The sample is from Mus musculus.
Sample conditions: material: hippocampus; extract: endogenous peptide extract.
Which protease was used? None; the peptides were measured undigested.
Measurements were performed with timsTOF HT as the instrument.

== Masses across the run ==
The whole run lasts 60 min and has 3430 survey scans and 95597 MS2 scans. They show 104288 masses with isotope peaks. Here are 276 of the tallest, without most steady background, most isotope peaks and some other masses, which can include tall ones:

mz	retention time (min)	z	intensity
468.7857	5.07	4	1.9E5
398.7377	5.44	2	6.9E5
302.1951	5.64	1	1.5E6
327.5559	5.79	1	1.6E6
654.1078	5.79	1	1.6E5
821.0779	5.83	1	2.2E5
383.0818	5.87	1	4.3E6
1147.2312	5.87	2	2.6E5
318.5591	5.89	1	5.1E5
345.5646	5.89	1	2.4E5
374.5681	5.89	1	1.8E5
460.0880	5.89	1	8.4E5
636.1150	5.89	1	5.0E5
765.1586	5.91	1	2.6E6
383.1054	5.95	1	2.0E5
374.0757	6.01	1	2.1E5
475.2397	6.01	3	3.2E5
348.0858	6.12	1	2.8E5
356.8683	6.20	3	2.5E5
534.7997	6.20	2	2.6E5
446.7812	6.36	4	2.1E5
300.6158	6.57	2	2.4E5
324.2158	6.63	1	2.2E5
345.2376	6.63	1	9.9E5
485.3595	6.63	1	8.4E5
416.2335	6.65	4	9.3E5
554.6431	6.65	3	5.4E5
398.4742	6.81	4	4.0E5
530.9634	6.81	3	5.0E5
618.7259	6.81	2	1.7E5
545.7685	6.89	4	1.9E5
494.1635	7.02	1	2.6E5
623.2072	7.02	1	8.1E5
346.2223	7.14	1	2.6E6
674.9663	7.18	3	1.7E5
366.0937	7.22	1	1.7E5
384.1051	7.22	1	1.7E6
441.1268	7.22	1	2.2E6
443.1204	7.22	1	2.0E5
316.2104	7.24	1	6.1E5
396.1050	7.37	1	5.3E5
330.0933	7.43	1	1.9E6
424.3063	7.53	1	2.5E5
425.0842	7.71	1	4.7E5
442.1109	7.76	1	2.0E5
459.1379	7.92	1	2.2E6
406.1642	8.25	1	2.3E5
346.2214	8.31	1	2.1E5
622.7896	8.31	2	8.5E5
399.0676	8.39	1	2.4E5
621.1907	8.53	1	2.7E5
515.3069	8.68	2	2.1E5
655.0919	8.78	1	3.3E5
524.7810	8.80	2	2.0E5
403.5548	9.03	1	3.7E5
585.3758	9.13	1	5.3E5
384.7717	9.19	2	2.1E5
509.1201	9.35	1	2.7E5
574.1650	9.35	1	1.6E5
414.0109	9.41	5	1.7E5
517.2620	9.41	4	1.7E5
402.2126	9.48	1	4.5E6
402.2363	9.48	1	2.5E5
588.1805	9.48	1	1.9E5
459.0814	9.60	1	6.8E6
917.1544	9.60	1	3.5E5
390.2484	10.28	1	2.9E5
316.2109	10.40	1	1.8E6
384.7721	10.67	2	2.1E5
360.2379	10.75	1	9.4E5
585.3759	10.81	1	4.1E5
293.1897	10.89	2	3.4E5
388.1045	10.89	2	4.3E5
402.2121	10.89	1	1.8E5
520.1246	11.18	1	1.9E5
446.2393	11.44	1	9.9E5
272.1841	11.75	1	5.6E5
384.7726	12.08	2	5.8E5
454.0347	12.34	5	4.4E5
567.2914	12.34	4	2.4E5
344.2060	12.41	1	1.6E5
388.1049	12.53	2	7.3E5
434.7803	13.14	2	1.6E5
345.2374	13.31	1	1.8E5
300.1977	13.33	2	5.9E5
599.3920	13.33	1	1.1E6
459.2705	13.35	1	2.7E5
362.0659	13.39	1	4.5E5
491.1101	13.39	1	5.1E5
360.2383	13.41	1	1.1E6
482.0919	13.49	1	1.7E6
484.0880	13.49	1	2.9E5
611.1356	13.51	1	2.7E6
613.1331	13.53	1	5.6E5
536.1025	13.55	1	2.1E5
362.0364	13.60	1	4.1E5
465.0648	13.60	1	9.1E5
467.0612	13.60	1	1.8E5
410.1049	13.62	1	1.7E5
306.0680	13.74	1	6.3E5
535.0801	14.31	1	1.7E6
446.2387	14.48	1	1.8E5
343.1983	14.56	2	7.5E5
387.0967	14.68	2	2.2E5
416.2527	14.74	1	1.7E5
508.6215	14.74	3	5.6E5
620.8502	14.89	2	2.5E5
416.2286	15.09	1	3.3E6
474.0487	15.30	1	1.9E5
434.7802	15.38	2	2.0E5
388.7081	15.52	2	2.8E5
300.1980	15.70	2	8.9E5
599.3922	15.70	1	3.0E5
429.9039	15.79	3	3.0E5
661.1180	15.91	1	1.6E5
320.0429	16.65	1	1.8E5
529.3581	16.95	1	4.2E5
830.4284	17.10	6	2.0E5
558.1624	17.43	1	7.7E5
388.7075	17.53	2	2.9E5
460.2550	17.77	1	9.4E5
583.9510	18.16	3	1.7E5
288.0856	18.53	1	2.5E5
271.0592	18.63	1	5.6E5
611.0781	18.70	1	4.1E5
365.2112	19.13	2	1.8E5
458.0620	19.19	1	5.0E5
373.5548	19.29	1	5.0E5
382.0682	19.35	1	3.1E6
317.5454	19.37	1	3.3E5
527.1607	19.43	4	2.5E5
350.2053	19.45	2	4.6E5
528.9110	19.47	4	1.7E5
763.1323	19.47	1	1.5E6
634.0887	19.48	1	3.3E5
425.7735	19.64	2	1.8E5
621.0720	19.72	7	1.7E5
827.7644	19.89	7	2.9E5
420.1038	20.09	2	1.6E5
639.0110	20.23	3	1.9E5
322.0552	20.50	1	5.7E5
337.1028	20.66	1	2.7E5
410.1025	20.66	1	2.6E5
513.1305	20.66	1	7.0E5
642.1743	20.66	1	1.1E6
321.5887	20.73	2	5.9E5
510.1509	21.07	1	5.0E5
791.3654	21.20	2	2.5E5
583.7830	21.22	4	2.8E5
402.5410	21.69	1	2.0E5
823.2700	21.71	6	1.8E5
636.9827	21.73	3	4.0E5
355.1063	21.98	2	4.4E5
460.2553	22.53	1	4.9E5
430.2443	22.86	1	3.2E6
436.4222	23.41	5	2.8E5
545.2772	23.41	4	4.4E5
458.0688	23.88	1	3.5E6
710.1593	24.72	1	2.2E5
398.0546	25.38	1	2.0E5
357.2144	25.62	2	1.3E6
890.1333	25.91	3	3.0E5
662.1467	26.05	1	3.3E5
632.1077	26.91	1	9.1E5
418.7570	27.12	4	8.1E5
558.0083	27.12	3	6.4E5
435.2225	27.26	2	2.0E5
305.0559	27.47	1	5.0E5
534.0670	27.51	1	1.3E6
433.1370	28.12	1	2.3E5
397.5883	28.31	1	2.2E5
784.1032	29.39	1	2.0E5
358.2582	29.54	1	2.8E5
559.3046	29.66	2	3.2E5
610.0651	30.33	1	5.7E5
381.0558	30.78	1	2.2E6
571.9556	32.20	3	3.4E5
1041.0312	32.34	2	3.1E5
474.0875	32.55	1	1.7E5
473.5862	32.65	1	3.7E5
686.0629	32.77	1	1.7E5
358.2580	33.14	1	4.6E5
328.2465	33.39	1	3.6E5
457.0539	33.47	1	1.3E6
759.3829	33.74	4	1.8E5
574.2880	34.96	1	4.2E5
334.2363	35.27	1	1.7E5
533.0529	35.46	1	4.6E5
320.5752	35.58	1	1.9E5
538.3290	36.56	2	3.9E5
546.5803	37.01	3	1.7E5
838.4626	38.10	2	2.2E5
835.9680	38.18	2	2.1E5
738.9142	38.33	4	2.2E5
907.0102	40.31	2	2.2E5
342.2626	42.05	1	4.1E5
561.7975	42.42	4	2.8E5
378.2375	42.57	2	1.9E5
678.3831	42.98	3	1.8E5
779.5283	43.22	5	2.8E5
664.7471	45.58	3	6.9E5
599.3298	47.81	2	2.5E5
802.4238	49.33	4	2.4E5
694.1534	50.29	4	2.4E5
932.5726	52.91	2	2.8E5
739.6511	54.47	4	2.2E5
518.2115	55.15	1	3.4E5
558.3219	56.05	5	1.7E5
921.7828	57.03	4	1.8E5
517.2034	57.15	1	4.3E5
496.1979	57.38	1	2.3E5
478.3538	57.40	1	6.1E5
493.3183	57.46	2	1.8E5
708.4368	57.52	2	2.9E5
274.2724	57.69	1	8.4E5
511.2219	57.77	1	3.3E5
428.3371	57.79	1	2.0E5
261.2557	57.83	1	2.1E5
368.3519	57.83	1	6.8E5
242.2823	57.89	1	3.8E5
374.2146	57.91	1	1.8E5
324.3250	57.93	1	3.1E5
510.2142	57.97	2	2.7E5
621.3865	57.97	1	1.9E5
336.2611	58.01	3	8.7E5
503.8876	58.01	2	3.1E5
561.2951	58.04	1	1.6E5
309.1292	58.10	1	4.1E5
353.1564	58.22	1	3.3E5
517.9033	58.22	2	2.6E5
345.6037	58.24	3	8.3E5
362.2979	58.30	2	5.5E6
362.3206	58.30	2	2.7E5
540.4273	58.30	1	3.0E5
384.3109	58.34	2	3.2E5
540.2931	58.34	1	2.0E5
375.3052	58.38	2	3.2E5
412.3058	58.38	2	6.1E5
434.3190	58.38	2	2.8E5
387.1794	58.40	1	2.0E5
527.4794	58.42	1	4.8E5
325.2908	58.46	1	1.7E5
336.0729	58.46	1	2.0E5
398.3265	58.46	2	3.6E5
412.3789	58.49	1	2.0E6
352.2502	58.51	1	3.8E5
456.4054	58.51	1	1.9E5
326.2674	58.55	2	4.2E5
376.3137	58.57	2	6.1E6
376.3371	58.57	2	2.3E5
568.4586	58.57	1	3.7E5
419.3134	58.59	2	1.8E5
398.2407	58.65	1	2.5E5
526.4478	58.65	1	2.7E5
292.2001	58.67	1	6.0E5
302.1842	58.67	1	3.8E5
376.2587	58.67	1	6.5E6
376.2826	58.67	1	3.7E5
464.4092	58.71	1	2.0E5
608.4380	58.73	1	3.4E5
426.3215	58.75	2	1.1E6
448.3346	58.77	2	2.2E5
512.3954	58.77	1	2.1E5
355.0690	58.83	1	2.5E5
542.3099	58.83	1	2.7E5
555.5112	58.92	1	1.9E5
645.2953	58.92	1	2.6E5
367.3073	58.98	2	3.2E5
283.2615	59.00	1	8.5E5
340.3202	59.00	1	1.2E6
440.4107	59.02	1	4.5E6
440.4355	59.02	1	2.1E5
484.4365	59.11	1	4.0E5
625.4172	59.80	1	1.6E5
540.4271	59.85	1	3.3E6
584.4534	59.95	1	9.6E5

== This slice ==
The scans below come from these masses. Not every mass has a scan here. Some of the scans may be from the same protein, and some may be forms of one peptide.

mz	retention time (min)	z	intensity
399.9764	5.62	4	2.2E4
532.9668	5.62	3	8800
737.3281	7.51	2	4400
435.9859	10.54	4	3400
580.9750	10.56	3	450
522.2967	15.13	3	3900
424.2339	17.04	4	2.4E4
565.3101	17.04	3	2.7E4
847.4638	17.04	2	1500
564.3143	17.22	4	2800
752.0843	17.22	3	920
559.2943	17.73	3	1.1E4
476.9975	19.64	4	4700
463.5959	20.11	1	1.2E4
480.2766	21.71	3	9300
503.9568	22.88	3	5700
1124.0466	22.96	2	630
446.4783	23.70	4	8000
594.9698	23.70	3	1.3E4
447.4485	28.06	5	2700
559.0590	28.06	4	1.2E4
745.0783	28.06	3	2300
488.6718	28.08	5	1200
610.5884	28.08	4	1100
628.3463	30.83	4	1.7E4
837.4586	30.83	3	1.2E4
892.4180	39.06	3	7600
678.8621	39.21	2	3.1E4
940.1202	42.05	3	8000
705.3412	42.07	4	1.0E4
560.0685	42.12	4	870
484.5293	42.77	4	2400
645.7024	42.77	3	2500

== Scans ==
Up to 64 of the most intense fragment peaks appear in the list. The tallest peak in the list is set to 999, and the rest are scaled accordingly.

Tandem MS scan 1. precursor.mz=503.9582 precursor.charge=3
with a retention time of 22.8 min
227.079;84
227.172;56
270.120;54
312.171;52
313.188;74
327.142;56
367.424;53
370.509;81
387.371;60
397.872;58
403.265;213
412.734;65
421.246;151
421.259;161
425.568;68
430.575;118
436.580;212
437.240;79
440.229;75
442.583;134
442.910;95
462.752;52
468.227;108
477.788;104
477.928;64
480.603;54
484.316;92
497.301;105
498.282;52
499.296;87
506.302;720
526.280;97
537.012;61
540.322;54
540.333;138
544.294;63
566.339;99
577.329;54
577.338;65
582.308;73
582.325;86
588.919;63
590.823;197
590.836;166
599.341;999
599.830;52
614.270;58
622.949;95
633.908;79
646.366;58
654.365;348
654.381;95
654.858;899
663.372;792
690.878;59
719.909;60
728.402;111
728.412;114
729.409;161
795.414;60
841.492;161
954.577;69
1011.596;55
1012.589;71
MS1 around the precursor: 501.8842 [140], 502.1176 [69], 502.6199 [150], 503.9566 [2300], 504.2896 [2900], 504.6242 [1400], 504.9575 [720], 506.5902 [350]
Peptide matches:
#1 ALQWGLLSTHQKK 0.99
Interpreted peaks: 313.188: b3, 403.265: y3, 412.734: y7-NH3²⁺, 421.246: y7²⁺, 442.583: y11³⁺, 477.788: y8²⁺, 497.301: y9-H2O²⁺, 498.282: prec-NH3³⁺, 506.302: y9²⁺, 540.322: y4, 590.823: y10-NH3²⁺, 599.341: y10²⁺, 654.365: y11-H2O²⁺, 654.858: y11-NH3²⁺, 663.372: y11²⁺, 719.909: y12²⁺, 728.402: y6, 841.492: y7, 954.577: y8, 1011.596: y9

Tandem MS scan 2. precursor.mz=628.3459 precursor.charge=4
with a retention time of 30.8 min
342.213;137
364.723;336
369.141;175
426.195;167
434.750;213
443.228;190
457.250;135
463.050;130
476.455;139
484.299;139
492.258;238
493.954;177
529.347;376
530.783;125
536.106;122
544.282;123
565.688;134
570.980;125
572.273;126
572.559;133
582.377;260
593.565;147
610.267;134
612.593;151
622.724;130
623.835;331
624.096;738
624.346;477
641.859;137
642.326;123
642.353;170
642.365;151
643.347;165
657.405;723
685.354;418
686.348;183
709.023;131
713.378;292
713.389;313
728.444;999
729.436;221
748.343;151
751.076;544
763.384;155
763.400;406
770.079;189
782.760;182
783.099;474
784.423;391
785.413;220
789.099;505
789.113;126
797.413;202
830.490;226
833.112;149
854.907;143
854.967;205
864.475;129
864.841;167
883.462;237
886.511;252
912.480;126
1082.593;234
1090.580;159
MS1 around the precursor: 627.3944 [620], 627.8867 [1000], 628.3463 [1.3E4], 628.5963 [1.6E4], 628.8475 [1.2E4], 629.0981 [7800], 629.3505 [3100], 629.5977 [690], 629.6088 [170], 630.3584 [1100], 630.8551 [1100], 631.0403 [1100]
Peptide matches:
#1 GKEQELVQAVKAEDVGTAQRLLQ 0.99
Interpreted peaks: 364.723: y6²⁺, 426.195: b4-NH3, 434.750: y8-H2O²⁺, 443.228: b4, 457.250: int TAQR, 492.258: b9²⁺, 529.347: y4, 572.273: b5, 623.835: prec-H2O⁴⁺, 624.096: prec-NH3⁴⁺, 624.346: prec-NH3⁴⁺ M+1, 657.405: y5, 685.354: b6, 713.378: b20³⁺, 728.444: y6, 751.076: b21³⁺, 763.400: b14²⁺, 784.423: b7, 854.967: y16-H2O²⁺, 883.462: b17-NH3²⁺, 886.511: y8, 912.480: b8, 1082.593: b10

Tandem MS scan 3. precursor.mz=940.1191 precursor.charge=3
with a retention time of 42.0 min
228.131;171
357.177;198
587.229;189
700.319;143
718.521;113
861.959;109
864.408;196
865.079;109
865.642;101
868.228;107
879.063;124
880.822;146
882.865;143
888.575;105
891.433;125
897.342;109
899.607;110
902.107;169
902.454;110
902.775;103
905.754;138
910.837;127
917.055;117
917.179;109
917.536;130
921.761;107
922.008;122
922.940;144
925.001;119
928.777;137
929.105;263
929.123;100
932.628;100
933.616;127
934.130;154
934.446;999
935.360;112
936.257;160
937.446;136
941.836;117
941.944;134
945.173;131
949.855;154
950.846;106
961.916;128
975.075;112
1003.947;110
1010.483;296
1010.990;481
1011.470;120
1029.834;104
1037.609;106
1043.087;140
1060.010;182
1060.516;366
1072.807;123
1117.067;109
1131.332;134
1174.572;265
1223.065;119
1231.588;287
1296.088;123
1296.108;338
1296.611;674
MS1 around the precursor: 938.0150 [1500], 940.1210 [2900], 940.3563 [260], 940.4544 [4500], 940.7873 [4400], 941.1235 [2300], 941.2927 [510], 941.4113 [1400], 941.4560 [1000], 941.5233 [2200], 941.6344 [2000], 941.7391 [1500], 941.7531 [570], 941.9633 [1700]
Peptide matches:
#1 NLEDDIVFNTFRMGKAFQKEDTAE 0.90
Interpreted peaks: 228.131: b2, 357.177: b3, 587.229: b5, 700.319: b6, 864.408: y22³⁺, 902.107: y23³⁺, 934.130: prec-H2O³⁺, 934.446: prec-NH3³⁺, 1010.483: y17²⁺, 1010.990: y17²⁺ M+1, 1060.010: y18²⁺, 1060.516: b9, 1223.065: y21-NH3²⁺, 1231.588: y21²⁺, 1296.108: y22²⁺, 1296.611: y22²⁺ M+1

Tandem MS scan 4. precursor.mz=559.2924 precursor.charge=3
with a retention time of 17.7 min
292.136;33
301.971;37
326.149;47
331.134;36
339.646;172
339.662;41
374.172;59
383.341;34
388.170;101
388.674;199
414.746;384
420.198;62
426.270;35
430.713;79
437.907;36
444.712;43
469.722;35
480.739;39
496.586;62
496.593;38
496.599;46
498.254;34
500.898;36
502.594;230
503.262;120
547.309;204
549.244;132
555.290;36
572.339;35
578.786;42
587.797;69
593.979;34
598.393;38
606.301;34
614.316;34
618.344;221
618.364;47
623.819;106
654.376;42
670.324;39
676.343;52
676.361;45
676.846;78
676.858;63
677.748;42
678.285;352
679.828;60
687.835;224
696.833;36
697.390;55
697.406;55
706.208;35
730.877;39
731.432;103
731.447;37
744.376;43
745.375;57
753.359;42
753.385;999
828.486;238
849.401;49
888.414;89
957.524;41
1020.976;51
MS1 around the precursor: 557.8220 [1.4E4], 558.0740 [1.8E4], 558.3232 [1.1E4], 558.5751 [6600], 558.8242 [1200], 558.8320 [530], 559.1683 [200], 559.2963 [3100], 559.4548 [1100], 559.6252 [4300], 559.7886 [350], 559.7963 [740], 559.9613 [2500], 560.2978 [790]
Peptide matches:
#1 AVPGHQEEPLAKSAEL 0.90
Interpreted peaks: 414.746: y8²⁺, 420.198: int PGHQ, 502.594: y14³⁺, 547.309: y5, 549.244: int PGHQE, 618.344: y6, 676.343: y12²⁺, 676.846: y12²⁺ M+1, 678.285: int PGHQEE, 731.432: y7, 744.376: y14-H2O²⁺, 753.385: y14²⁺, 828.486: y8, 957.524: y9

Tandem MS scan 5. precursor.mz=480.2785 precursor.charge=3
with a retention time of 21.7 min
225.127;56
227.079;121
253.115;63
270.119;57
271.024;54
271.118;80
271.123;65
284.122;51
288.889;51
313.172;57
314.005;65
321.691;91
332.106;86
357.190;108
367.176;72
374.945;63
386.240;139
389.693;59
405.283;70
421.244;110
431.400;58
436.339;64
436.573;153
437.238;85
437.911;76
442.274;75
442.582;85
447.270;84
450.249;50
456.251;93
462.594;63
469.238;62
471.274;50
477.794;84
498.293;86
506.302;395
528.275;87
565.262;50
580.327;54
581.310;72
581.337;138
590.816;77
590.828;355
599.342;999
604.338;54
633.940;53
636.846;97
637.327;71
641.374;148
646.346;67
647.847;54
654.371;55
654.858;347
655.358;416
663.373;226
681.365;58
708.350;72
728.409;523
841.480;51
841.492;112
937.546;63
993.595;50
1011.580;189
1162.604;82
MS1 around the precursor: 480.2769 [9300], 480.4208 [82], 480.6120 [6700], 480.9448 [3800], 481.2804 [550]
Compared with scan 1, the neutral mass is about 71.04 Da lighter. Recurring here: scan 1's y7, y7²⁺, y8²⁺, y9, y9²⁺, y10²⁺, y11²⁺ and y11³⁺.
Peptide matches:
#1 LQWGLLSTHQKK 0.99
Interpreted peaks: 225.127: b2-NH3, 357.190: int WGL, 367.176: int THQ, 386.240: y3-NH3, 421.244: y7²⁺, 442.582: y11³⁺, 477.794: y8²⁺, 506.302: y9²⁺, 580.327: b5-H2O, 581.310: b5-NH3, 590.828: y10-NH3²⁺, 599.342: y10²⁺, 641.374: y5, 654.371: y11-H2O²⁺, 654.858: y11-NH3²⁺, 655.358: y11-NH3²⁺ M+1, 663.373: y11²⁺, 728.409: y6, 841.492: y7, 937.546: y8-NH3, 993.595: y9-H2O, 1011.580: y9

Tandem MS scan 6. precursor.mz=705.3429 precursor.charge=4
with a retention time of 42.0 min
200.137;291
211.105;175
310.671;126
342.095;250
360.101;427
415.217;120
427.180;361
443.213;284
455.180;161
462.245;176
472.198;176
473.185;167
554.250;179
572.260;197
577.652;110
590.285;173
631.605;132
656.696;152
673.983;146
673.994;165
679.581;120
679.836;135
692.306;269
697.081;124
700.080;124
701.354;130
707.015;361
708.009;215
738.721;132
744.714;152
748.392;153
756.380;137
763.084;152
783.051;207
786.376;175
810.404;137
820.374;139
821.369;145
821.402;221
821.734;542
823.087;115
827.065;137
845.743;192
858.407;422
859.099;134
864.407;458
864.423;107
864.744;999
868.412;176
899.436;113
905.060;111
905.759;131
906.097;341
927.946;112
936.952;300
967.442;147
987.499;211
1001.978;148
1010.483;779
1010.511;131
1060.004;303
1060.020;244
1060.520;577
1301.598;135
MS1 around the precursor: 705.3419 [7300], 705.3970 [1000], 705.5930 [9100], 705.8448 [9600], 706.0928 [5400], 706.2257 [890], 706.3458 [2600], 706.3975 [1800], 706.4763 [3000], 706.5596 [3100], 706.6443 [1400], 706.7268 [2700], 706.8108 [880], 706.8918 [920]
The same neutral mass as scan 3, at another charge and at about the same time. Recurring here: scan 3's y17²⁺, y18²⁺ and y22³⁺.
Peptide matches:
#1 NLEDDIVFNTFRMGKAFQKEDTAE 0.90
Interpreted peaks: 200.137: a2, 211.105: b2-NH3, 342.095: int EDD-H2O, 360.101: int EDD, 443.213: int DDIV, 455.180: b4-NH3, 472.198: b4, 473.185: int LEDD, 673.994: y17³⁺, 692.306: y6, 707.015: y18³⁺, 744.714: y19³⁺, 783.051: y20³⁺, 820.374: y7, 821.402: y21³⁺, 821.734: y21³⁺ M+1, 864.407: y22³⁺, 864.744: y22³⁺ M+1, 927.946: y16-H2O²⁺, 936.952: y16²⁺, 967.442: y8, 1001.978: y17-NH3²⁺, 1010.483: y17²⁺, 1060.020: y18²⁺, 1060.520: y18²⁺ M+1

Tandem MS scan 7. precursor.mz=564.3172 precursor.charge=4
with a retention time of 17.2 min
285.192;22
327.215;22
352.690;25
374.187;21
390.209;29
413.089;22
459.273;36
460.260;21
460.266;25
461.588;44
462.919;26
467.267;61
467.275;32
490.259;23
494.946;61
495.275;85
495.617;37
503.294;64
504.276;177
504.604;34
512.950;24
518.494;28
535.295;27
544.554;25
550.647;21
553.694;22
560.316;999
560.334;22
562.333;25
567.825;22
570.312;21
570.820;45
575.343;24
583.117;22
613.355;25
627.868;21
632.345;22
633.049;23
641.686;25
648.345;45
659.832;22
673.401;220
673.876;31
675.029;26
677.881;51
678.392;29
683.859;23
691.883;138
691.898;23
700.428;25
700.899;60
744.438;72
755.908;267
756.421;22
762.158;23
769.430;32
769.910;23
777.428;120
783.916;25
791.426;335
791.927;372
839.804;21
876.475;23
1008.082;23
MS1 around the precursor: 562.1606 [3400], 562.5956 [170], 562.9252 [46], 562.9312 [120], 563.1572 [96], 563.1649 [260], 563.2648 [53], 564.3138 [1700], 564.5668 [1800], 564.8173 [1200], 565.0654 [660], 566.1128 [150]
Peptide matches:
#1 SKVQQRRQELEQALGIRNT 0.90
Interpreted peaks: 327.215: int GIR, 390.209: y3, 461.588: b11³⁺, 503.294: y4, 504.276: b12³⁺, 560.316: y5, 570.312: int RRQE, 570.820: b9²⁺, 673.401: y6, 691.883: b11²⁺, 744.438: y7, 755.908: b12²⁺, 791.426: b13²⁺, 791.927: b13²⁺ M+1, 876.475: b15²⁺

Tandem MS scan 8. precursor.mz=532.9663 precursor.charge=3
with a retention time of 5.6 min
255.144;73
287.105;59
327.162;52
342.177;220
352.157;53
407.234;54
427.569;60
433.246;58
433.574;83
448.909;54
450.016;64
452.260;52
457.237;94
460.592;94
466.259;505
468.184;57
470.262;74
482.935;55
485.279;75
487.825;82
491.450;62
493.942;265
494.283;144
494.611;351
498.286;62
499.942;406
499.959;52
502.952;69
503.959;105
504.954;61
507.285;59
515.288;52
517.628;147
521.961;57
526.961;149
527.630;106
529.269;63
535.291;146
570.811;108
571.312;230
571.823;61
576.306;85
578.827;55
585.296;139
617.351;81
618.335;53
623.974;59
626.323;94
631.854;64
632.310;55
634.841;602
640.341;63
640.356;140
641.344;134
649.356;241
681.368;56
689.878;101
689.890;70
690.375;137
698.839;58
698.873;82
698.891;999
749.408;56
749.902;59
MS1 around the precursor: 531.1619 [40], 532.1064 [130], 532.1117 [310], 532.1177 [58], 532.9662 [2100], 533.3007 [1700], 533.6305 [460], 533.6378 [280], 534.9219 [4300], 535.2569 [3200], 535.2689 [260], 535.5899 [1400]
Peptide matches:
#1 SIKQARESQKVSHV 0.99
Interpreted peaks: 255.144: y2, 342.177: y3, 407.234: b7²⁺, 452.260: int KVSH, 457.237: y8²⁺, 466.259: y12³⁺, 503.959: y13³⁺, 526.961: prec-H2O³⁺, 535.291: y9²⁺, 570.811: y10²⁺, 578.827: b10²⁺, 626.323: y11-NH3²⁺, 634.841: y11²⁺, 689.878: y12-H2O²⁺, 690.375: y12-NH3²⁺, 698.891: y12²⁺

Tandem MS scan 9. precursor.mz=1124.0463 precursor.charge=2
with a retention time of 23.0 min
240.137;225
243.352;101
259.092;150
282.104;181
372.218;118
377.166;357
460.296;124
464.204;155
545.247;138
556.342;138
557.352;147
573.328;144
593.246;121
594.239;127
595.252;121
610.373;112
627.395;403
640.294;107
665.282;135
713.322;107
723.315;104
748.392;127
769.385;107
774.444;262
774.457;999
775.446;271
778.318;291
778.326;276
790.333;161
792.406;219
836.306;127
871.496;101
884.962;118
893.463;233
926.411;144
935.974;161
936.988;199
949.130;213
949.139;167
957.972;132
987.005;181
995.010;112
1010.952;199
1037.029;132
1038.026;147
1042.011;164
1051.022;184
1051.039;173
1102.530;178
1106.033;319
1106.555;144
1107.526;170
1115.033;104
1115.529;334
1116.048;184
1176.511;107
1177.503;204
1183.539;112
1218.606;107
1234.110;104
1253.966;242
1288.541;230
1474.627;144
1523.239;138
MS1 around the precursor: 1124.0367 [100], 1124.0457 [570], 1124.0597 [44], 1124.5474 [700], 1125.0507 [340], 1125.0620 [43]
Peptide matches:
#1 ALKGSVAFPAENGVQNAESTQE 0.90
Interpreted peaks: 259.092: y2-NH3, 377.166: y3, 464.204: y4, 556.342: b6, 593.246: y5, 627.395: b7, 774.457: b8, 778.318: y7, 792.406: b16²⁺, 871.496: b9, 935.974: b19²⁺, 1042.011: b21-NH3²⁺, 1115.033: prec-H2O²⁺, 1115.529: prec-NH3²⁺, 1176.511: y11, 1288.541: y12-NH3

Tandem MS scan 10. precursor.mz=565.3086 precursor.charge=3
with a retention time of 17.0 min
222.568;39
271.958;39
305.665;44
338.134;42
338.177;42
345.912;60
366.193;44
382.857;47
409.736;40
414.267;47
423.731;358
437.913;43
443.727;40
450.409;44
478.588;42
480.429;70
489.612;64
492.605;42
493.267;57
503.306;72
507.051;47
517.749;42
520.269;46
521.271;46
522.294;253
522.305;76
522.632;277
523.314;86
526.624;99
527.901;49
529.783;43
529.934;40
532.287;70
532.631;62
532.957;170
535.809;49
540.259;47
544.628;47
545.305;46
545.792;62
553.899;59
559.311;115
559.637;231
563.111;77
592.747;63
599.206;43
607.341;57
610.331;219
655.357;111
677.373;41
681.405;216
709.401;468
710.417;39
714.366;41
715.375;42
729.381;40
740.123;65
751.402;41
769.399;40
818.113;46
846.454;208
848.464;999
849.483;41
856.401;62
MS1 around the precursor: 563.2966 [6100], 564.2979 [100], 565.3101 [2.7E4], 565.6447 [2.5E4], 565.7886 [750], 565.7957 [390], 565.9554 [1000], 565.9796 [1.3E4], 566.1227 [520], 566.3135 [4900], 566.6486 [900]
Peptide matches:
#1 EVRPQVHPNYRVTV 0.90
Interpreted peaks: 305.665: b5²⁺, 423.731: b7²⁺, 493.267: y8²⁺, 520.269: b9-H2O²⁺, 522.294: y13³⁺, 522.632: y13³⁺ M+1, 559.311: prec-H2O³⁺, 559.637: prec-NH3³⁺, 610.331: b5, 655.357: y11²⁺, 681.405: a6, 709.401: b6, 729.381: b12-H2O²⁺, 751.402: y6, 846.454: b7, 848.464: y7

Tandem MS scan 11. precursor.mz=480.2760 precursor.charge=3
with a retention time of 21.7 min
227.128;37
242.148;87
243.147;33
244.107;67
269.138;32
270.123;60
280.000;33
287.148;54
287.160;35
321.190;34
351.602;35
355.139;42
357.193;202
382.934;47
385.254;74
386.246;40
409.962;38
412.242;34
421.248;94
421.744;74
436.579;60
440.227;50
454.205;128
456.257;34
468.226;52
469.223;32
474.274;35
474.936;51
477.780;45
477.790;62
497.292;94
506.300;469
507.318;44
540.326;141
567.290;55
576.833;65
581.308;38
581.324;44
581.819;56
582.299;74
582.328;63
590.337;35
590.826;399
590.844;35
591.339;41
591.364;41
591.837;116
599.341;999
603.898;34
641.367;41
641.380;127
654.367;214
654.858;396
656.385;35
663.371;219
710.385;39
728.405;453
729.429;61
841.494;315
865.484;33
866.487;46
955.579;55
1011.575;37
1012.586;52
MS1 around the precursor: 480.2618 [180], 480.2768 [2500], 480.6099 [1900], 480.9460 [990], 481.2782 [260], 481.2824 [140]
The same precursor as scan 5 and at about the same time. Recurring here: scan 5's y5, y6, y7, y7²⁺, y8²⁺, y9²⁺, y10²⁺ and y11²⁺.
Peptide matches:
#1 LQWGLLSTHQKK 0.99
Interpreted peaks: 242.148: b2, 244.107: int WG, 321.190: y5²⁺, 357.193: int WGL, 385.254: y3-H2O, 412.242: y7-H2O²⁺, 421.248: y7²⁺, 454.205: int STHQ, 468.226: b4-NH3, 474.274: prec-H2O³⁺, 477.790: y8²⁺, 497.292: y9-H2O²⁺, 506.300: y9²⁺, 540.326: y4, 581.308: b5-NH3, 590.337: y10-H2O²⁺, 590.826: y10-NH3²⁺, 590.844: y10-H2O²⁺ M+1, 599.341: y10²⁺, 641.367: y5, 654.367: y11-H2O²⁺, 654.858: y11-NH3²⁺, 663.371: y11²⁺, 728.405: y6, 841.494: y7

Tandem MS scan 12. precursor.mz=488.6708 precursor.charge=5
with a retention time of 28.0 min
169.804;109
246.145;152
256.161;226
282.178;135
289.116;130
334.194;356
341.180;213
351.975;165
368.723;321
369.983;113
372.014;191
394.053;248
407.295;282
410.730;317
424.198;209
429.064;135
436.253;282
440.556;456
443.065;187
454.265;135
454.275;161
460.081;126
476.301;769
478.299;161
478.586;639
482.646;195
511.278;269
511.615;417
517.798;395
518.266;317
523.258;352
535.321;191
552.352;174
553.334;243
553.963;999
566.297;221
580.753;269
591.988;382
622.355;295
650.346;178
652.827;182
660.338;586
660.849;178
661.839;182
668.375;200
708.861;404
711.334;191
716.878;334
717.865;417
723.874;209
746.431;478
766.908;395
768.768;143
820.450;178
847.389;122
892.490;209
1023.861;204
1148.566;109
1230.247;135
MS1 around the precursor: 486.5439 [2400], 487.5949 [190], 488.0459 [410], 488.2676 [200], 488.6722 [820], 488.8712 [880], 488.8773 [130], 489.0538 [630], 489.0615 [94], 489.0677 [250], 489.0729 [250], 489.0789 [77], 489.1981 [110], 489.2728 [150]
Peptide matches:
#1 DPKIVNIGAVLSTRKHEQMFR 0.99
Interpreted peaks: 334.194: b6²⁺, 341.180: b3, 410.730: b8-NH3²⁺, 424.198: y6²⁺, 436.253: b4-H2O, 440.556: y10³⁺, 454.265: b4, 511.278: y12³⁺, 511.615: y12³⁺ M+1, 535.321: b5-H2O, 552.352: int PKIVN, 553.334: b5, 553.963: y14³⁺, 566.297: y8²⁺, 650.346: b6-NH3, 660.338: y10²⁺, 716.878: y11²⁺, 820.450: b8-NH3, 847.389: y6

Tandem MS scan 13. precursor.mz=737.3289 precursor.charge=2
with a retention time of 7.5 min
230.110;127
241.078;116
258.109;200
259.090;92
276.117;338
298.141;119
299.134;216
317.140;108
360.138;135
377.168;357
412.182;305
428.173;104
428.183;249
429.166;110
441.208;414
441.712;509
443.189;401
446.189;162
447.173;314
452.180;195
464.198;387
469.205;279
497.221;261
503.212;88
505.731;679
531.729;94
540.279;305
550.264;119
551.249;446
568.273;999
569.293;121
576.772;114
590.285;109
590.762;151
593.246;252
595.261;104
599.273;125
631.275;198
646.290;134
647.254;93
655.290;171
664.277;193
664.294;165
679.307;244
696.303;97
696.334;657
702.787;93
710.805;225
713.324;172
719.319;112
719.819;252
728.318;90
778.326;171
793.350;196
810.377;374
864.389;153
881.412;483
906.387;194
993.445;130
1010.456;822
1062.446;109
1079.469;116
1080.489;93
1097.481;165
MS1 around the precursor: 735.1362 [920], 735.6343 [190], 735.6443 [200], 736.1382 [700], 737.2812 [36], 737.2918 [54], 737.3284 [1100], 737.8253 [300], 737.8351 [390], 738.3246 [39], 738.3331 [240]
Against scan 9, the neutral mass is about 773.43 Da lighter. Shared peaks include scan 9's y3, y4, y5 and y7.
Peptide matches:
#1 PAENGVQNAESTQE 0.99
Interpreted peaks: 258.109: y2-H2O, 259.090: y2-NH3, 276.117: y2, 298.141: b3, 360.138: y3-NH3, 377.168: y3, 412.182: b4, 441.208: a5, 443.189: int QNAE, 446.189: y4-H2O, 447.173: y4-NH3, 452.180: b5-NH3, 464.198: y4, 469.205: b5, 540.279: a6, 550.264: b6-H2O, 551.249: b6-NH3, 568.273: b6, 593.246: y5, 647.254: y6-NH3, 664.277: y6, 679.307: b7-NH3, 696.334: b7, 728.318: prec-H2O²⁺, 778.326: y7, 793.350: b8-NH3, 810.377: b8, 864.389: b9-NH3, 881.412: b9, 906.387: y8, 993.445: b10-NH3, 1010.456: b10, 1079.469: b11-H2O, 1097.481: b11

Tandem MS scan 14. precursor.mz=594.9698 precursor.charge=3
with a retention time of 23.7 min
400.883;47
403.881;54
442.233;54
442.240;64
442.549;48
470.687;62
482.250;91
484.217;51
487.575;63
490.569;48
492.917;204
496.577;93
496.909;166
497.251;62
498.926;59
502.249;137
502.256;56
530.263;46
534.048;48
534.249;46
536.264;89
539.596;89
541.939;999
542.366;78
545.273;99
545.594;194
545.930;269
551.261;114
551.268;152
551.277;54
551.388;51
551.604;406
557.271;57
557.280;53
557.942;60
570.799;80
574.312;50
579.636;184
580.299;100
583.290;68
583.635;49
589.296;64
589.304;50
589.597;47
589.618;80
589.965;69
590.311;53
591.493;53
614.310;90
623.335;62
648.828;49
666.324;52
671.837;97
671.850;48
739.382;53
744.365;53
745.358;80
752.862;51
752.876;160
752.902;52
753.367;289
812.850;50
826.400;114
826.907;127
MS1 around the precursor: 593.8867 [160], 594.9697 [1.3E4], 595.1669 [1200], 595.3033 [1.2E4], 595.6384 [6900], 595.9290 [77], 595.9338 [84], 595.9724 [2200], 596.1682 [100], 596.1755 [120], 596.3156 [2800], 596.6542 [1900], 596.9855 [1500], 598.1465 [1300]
Peptide matches:
#1 PREDRATWKSNYFL 0.90
Interpreted peaks: 442.233: y3, 570.799: b9²⁺, 589.296: prec-NH3³⁺, 614.310: b10²⁺, 744.365: b12-NH3²⁺, 752.862: b12²⁺, 826.400: b7

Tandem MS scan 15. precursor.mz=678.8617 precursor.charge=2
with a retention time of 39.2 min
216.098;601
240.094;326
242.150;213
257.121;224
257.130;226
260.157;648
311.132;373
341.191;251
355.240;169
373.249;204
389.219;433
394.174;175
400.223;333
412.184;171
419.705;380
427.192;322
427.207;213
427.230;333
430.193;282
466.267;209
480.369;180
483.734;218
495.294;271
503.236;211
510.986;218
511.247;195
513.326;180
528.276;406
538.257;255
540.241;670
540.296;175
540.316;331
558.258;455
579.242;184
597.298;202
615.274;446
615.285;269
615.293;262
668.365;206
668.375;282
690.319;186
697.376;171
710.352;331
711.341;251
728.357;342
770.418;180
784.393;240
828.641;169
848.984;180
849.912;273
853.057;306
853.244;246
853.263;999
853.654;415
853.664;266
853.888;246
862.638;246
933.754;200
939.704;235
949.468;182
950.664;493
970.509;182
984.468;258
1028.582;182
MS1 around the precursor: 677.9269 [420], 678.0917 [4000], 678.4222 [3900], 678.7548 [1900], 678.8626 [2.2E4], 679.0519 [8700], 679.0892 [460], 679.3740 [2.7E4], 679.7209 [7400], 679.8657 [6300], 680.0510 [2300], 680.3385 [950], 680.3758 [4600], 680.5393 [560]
Peptide matches:
#1 (+42.01)-ASQTQGIQQLLQ 0.99
Interpreted peaks: 242.150: y2-H2O, 260.157: y2, 311.132: b3-H2O, 373.249: y3, 412.184: b4-H2O, 427.230: int QGIQ, 430.193: b4, 540.241: b5-H2O, 558.258: b5, 615.274: b6, 710.352: b7-H2O, 711.341: b7-NH3, 728.357: b7, 984.468: b9, 1028.582: y9

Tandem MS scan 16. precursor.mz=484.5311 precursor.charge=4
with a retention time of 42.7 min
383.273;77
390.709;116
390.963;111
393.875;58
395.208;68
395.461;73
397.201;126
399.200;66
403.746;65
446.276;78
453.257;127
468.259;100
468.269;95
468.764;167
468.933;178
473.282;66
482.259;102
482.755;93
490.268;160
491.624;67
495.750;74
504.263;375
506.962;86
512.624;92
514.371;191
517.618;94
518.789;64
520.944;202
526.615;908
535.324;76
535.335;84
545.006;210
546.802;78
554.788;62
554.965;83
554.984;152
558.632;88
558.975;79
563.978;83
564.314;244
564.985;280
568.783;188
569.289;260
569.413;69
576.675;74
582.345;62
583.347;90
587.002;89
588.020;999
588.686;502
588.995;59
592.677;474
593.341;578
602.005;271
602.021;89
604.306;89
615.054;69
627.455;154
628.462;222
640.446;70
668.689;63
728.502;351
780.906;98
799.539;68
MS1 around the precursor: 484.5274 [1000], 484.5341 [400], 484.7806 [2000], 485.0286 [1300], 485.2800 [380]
Peptide matches:
#1 (+42.01)-MEALRRAHEATLRLLL 0.99
Interpreted peaks: 495.750: b8-NH3²⁺, 504.263: b8²⁺, 514.371: y4, 526.615: b13³⁺, 545.006: y14³⁺, 564.314: b14³⁺, 568.783: b9²⁺, 569.289: b9²⁺ M+1, 588.020: y15³⁺, 602.005: b15³⁺, 604.306: b10²⁺, 627.455: y5, 728.502: y6, 780.906: b13-NH3²⁺, 799.539: y7

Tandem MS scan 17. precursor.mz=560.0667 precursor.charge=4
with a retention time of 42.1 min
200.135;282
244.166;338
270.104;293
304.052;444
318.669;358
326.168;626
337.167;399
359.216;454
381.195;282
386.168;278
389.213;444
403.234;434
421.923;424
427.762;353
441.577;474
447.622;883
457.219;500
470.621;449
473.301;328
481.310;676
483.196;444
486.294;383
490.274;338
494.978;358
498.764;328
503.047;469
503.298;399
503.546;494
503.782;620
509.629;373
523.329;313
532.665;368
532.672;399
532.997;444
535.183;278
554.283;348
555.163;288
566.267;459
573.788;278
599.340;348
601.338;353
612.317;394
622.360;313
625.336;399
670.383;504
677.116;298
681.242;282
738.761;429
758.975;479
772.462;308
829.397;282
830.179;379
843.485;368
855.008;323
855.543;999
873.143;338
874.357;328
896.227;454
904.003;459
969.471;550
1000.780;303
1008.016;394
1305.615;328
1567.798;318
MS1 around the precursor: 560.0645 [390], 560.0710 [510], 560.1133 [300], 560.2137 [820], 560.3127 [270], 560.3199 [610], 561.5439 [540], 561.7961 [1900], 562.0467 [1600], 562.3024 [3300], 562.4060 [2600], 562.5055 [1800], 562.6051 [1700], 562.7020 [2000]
Peptide matches:
#1 IDPLDIDLEKDPLAAKVFKP 0.60
Interpreted peaks: 244.166: y2, 326.168: b3, 554.283: b5, 670.383: y18³⁺

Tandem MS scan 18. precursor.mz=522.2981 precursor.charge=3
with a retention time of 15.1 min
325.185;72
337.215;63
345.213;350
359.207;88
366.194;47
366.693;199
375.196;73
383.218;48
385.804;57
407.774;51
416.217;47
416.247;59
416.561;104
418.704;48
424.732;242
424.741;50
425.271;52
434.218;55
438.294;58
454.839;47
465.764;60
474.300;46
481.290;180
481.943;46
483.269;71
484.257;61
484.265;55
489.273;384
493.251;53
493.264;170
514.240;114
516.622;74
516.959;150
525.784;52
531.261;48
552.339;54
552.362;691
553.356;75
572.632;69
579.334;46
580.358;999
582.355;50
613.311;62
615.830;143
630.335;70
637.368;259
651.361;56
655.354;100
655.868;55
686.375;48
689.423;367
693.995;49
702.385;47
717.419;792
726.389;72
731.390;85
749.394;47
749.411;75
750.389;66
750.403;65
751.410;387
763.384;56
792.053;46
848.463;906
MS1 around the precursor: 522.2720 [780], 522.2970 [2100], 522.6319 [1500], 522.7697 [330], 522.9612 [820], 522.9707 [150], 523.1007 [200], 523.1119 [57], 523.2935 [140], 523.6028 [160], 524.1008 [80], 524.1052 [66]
Relative to scan 10, this peptide measures about 129.03 Da lighter. Recurring here: that scan's y6, y7, y8²⁺ and y11²⁺. Moved by the same mass, divided by the ion's charge: scan 10's b5 to 481.290 (b4 here), b6 to 580.358 (b5 here), b7 to 717.419 (b6 here), b7²⁺ to 359.207 (b6²⁺ here).
Peptide matches:
#1 VRPQVHPNYRVTV 0.99
Interpreted peaks: 325.185: int PQV, 359.207: b6²⁺, 416.217: y7-NH3²⁺, 424.732: y7²⁺, 434.218: int NYR, 474.300: y4, 481.290: b4, 484.257: y8-H2O²⁺, 489.273: y12³⁺, 493.264: y8²⁺, 516.622: prec-NH3³⁺, 552.362: a5, 580.358: b5, 615.830: b10-NH3²⁺, 630.335: int PNYRV, 637.368: y5, 655.354: y11²⁺, 689.423: a6, 717.419: b6, 751.410: y6, 848.463: y7

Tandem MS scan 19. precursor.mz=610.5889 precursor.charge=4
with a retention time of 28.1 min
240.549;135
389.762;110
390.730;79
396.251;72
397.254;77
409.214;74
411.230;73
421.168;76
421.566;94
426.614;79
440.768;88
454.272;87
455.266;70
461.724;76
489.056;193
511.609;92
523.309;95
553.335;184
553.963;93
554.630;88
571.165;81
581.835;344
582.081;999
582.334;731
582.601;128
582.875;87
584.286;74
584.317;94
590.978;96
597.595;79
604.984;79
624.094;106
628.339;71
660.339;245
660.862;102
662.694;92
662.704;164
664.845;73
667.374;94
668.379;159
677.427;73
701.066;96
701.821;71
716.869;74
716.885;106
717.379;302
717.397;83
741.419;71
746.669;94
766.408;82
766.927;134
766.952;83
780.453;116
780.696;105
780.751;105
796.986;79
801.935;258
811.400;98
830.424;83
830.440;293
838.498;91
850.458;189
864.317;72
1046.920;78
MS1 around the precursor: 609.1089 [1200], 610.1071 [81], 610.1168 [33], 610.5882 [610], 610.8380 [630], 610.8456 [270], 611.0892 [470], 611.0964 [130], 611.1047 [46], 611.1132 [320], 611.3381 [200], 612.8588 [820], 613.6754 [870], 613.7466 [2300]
The same neutral mass as scan 12, in a different charge state and at about the same time. The peaks in common include scan 12's b4, b5, y10²⁺, y11²⁺ and y14³⁺.
Peptide matches:
#1 DPKIVNIGAVLSTRKHEQMFR 0.90
Interpreted peaks: 390.730: b7²⁺, 454.272: b4, 523.309: int TRKH, 553.335: b5, 553.963: y14³⁺, 581.835: y20⁴⁺, 660.339: y10²⁺, 662.694: y17³⁺, 667.374: b6, 716.885: y11²⁺, 766.408: y12²⁺, 780.453: b7, 796.986: b15²⁺, 801.935: y13²⁺, 830.440: y14²⁺

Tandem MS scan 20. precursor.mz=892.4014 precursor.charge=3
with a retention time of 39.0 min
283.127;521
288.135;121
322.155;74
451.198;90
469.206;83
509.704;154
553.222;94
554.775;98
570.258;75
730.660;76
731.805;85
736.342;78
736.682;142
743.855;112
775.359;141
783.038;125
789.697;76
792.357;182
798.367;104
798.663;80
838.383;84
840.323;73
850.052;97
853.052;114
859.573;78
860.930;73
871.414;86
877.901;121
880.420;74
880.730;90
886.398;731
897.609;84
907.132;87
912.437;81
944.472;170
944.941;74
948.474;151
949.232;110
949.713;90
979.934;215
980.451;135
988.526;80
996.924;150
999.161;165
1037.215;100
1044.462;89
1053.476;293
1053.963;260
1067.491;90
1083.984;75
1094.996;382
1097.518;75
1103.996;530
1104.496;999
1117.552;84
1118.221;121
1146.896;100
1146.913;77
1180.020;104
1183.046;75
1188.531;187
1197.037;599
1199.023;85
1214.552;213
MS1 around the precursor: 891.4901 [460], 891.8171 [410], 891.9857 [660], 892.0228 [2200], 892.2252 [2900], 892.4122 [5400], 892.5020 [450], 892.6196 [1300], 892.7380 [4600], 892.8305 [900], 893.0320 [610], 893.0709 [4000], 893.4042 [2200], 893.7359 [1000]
Peptide matches:
#1 EMYGLRTKEEMSNANFGFTWYT 0.90
Interpreted peaks: 283.127: y2, 451.198: y3-H2O, 469.206: y3, 554.775: b9²⁺, 570.258: y4, 877.901: b15²⁺, 886.398: prec-H2O³⁺, 979.934: b17²⁺, 1044.462: b18-H2O²⁺, 1053.476: b18²⁺, 1094.996: b19-H2O²⁺, 1103.996: b19²⁺, 1104.496: b19²⁺ M+1, 1188.531: b20-NH3²⁺, 1197.037: b20²⁺

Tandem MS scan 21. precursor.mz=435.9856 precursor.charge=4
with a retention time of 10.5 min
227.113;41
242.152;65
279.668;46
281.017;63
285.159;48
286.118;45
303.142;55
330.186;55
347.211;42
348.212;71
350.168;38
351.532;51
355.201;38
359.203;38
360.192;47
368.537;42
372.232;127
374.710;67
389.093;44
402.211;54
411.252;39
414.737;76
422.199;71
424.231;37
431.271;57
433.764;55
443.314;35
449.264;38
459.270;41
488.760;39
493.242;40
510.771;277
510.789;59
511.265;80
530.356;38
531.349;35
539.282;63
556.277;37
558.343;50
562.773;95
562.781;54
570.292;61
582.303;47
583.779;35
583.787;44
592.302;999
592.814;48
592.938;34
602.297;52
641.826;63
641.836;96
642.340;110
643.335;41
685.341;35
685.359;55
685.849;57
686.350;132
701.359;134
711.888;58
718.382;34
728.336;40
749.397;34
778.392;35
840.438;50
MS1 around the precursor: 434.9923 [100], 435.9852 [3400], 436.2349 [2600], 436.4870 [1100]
Peptide matches:
#1 RSKSVYYRVYYTR 0.99
Interpreted peaks: 227.113: b2-NH3, 279.668: b5²⁺, 372.232: b3, 422.199: y3-NH3, 459.270: b4, 510.771: y7²⁺, 558.343: b5, 582.303: int VYYR, 583.787: y8-NH3²⁺, 592.302: y8²⁺, 602.297: y4, 641.836: y9²⁺, 642.340: y9²⁺ M+1, 643.335: b10-NH3²⁺, 685.341: y10²⁺, 685.849: y10²⁺ M+1, 701.359: y5, 749.397: y11²⁺, 840.438: y6-NH3

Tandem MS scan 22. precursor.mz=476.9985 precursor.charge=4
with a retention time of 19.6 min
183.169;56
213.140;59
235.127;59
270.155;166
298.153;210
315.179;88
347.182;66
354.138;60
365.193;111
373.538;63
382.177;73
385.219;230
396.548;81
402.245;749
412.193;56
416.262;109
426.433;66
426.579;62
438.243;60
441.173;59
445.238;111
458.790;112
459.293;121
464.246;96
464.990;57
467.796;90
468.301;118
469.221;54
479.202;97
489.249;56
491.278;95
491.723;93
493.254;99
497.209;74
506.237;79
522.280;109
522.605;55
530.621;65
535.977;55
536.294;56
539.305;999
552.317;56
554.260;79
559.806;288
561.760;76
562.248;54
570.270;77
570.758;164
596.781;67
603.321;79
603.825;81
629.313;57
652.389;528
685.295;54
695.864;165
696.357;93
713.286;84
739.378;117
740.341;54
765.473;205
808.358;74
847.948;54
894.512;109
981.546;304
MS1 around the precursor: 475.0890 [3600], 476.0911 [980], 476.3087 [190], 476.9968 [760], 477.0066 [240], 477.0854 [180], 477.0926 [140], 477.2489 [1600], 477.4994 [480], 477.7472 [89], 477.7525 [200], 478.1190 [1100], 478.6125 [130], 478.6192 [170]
Peptide matches:
#1 (+42.01)-AWKSGGASHSELIHNLR 0.99
Interpreted peaks: 270.155: y4²⁺, 315.179: int WK, 354.138: int HSE, 365.193: int IHN, 373.538: y9³⁺, 385.219: y3-NH3, 402.245: y3, 441.173: int SHSE, 445.238: y12³⁺, 464.246: y13³⁺, 491.278: y8²⁺, 493.254: y14³⁺, 506.237: b10²⁺, 522.280: y4-NH3, 539.305: y4, 559.806: y9²⁺, 562.248: b11-NH3²⁺, 570.758: b11²⁺, 603.321: y10²⁺, 603.825: y10²⁺ M+1, 652.389: y5, 695.864: y13²⁺, 739.378: y14²⁺, 765.473: y6, 894.512: y7, 981.546: y8

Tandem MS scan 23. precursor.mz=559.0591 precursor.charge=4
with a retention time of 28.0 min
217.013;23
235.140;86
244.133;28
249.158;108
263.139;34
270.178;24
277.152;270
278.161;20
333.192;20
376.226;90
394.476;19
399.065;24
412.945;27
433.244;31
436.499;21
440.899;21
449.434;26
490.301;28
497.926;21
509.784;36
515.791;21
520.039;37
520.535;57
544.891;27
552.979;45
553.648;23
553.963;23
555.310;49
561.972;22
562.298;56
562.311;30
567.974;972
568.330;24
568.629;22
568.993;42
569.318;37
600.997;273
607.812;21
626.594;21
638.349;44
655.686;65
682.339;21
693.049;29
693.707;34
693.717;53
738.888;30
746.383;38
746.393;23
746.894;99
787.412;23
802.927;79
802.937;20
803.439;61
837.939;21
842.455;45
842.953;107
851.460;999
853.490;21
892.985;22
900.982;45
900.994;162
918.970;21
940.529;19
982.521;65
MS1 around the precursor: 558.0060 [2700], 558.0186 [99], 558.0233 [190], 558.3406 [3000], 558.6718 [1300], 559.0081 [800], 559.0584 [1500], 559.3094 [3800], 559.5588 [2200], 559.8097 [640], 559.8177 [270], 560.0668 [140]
Peptide matches:
#1 GVIYVPLTDKEKQWSRWK 0.99
Interpreted peaks: 249.158: int IY-CO, 263.139: int YV, 270.178: b3, 277.152: int IY, 333.192: y2, 376.226: int VIY, 433.244: b4, 497.926: y11³⁺, 509.784: y7²⁺, 520.039: y16⁴⁺, 555.310: int PLTDK, 567.974: y13³⁺, 600.997: y14³⁺, 638.349: y9²⁺, 693.049: y16³⁺, 746.393: y11²⁺, 802.927: y12²⁺, 842.455: y13-H2O²⁺, 842.953: y13-NH3²⁺, 851.460: y13²⁺, 900.994: y14²⁺, 940.529: b9-H2O, 982.521: y15²⁺

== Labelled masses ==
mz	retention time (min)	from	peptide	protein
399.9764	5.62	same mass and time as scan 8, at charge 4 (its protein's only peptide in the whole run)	SIKQARESQKVSHV	Fam110b (rests on one peptide)
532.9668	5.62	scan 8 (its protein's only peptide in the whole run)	SIKQARESQKVSHV	Fam110b (rests on one peptide)
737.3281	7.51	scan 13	PAENGVQNAESTQE	Pmch
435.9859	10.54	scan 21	RSKSVYYRVYYTR	Acbd3
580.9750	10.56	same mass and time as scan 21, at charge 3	RSKSVYYRVYYTR	Acbd3
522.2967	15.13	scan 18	VRPQVHPNYRVTV	Atp6v1g2
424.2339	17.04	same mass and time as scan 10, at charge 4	EVRPQVHPNYRVTV	Atp6v1g2
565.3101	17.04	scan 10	EVRPQVHPNYRVTV	Atp6v1g2
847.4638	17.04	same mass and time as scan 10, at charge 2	EVRPQVHPNYRVTV	Atp6v1g2
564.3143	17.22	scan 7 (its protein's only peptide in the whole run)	SKVQQRRQELEQALGIRNT	Smarcd1 (rests on one peptide)
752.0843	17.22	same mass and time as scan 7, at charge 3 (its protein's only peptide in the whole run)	SKVQQRRQELEQALGIRNT	Smarcd1 (rests on one peptide)
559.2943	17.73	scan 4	AVPGHQEEPLAKSAEL	Sidt1
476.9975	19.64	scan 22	(+42.01)-AWKSGGASHSELIHNLR	Pcmt1
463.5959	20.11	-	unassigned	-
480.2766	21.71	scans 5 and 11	LQWGLLSTHQKK	Haghl
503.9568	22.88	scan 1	ALQWGLLSTHQKK	Haghl
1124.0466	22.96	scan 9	ALKGSVAFPAENGVQNAESTQE	Pmch
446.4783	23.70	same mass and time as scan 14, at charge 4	PREDRATWKSNYFL	Rplp0
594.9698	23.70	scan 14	PREDRATWKSNYFL	Rplp0
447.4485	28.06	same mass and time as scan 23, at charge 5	GVIYVPLTDKEKQWSRWK	Pcmt1
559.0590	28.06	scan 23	GVIYVPLTDKEKQWSRWK	Pcmt1
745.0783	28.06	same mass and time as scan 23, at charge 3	GVIYVPLTDKEKQWSRWK	Pcmt1
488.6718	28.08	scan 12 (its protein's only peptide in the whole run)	DPKIVNIGAVLSTRKHEQMFR	Grin1 (rests on one peptide)
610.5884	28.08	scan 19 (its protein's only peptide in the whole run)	DPKIVNIGAVLSTRKHEQMFR	Grin1 (rests on one peptide)
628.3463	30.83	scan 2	GKEQELVQAVKAEDVGTAQRLLQ	Caskin1
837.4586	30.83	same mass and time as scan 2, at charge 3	GKEQELVQAVKAEDVGTAQRLLQ	Caskin1
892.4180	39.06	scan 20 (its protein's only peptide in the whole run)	EMYGLRTKEEMSNANFGFTWYT	Ndufa13 (rests on one peptide)
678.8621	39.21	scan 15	(+42.01)-ASQTQGIQQLLQ	Atp6v1g2
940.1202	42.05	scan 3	NLEDDIVFNTFRMGKAFQKEDTAE	Pmch
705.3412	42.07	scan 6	NLEDDIVFNTFRMGKAFQKEDTAE	Pmch
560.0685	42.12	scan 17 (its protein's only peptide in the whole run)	IDPLDIDLEKDPLAAKVFKP (uncertain)	Birc6, if the peptide is right (rests on one peptide)
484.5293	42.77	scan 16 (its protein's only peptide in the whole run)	(+42.01)-MEALRRAHEATLRLLL	Uncharacterized protein C15orf61 homolog (Q0VG49) (rests on one peptide)
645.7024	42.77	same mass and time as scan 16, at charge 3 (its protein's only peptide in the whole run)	(+42.01)-MEALRRAHEATLRLLL	Uncharacterized protein C15orf61 homolog (Q0VG49) (rests on one peptide)

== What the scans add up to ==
- Scans 1, 5 and 11: 2 peptides of Hydroxyacylglutathione hydrolase-like protein (Haghl, Q9DB32). These scans cover residues 271-283 of its 283 residues.
- Scans 3, 6, 9 and 13: 3 peptides of Pro-MCH (Pmch, P56942). These scans cover residues 32-55 and 107-128 of its 165 residues.
- Scans 10, 15 and 18: 3 peptides of V-type proton ATPase subunit G 2 (Atp6v1g2, Q9WTT4). These scans cover residues 2-13 and 105-118 of its 118 residues.
- Scans 22 and 23: 2 peptides of Protein-L-isoaspartate(D-aspartate) O-methyltransferase (Pcmt1, P23506). These scans cover residues 2-18 and 210-227 of its 227 residues.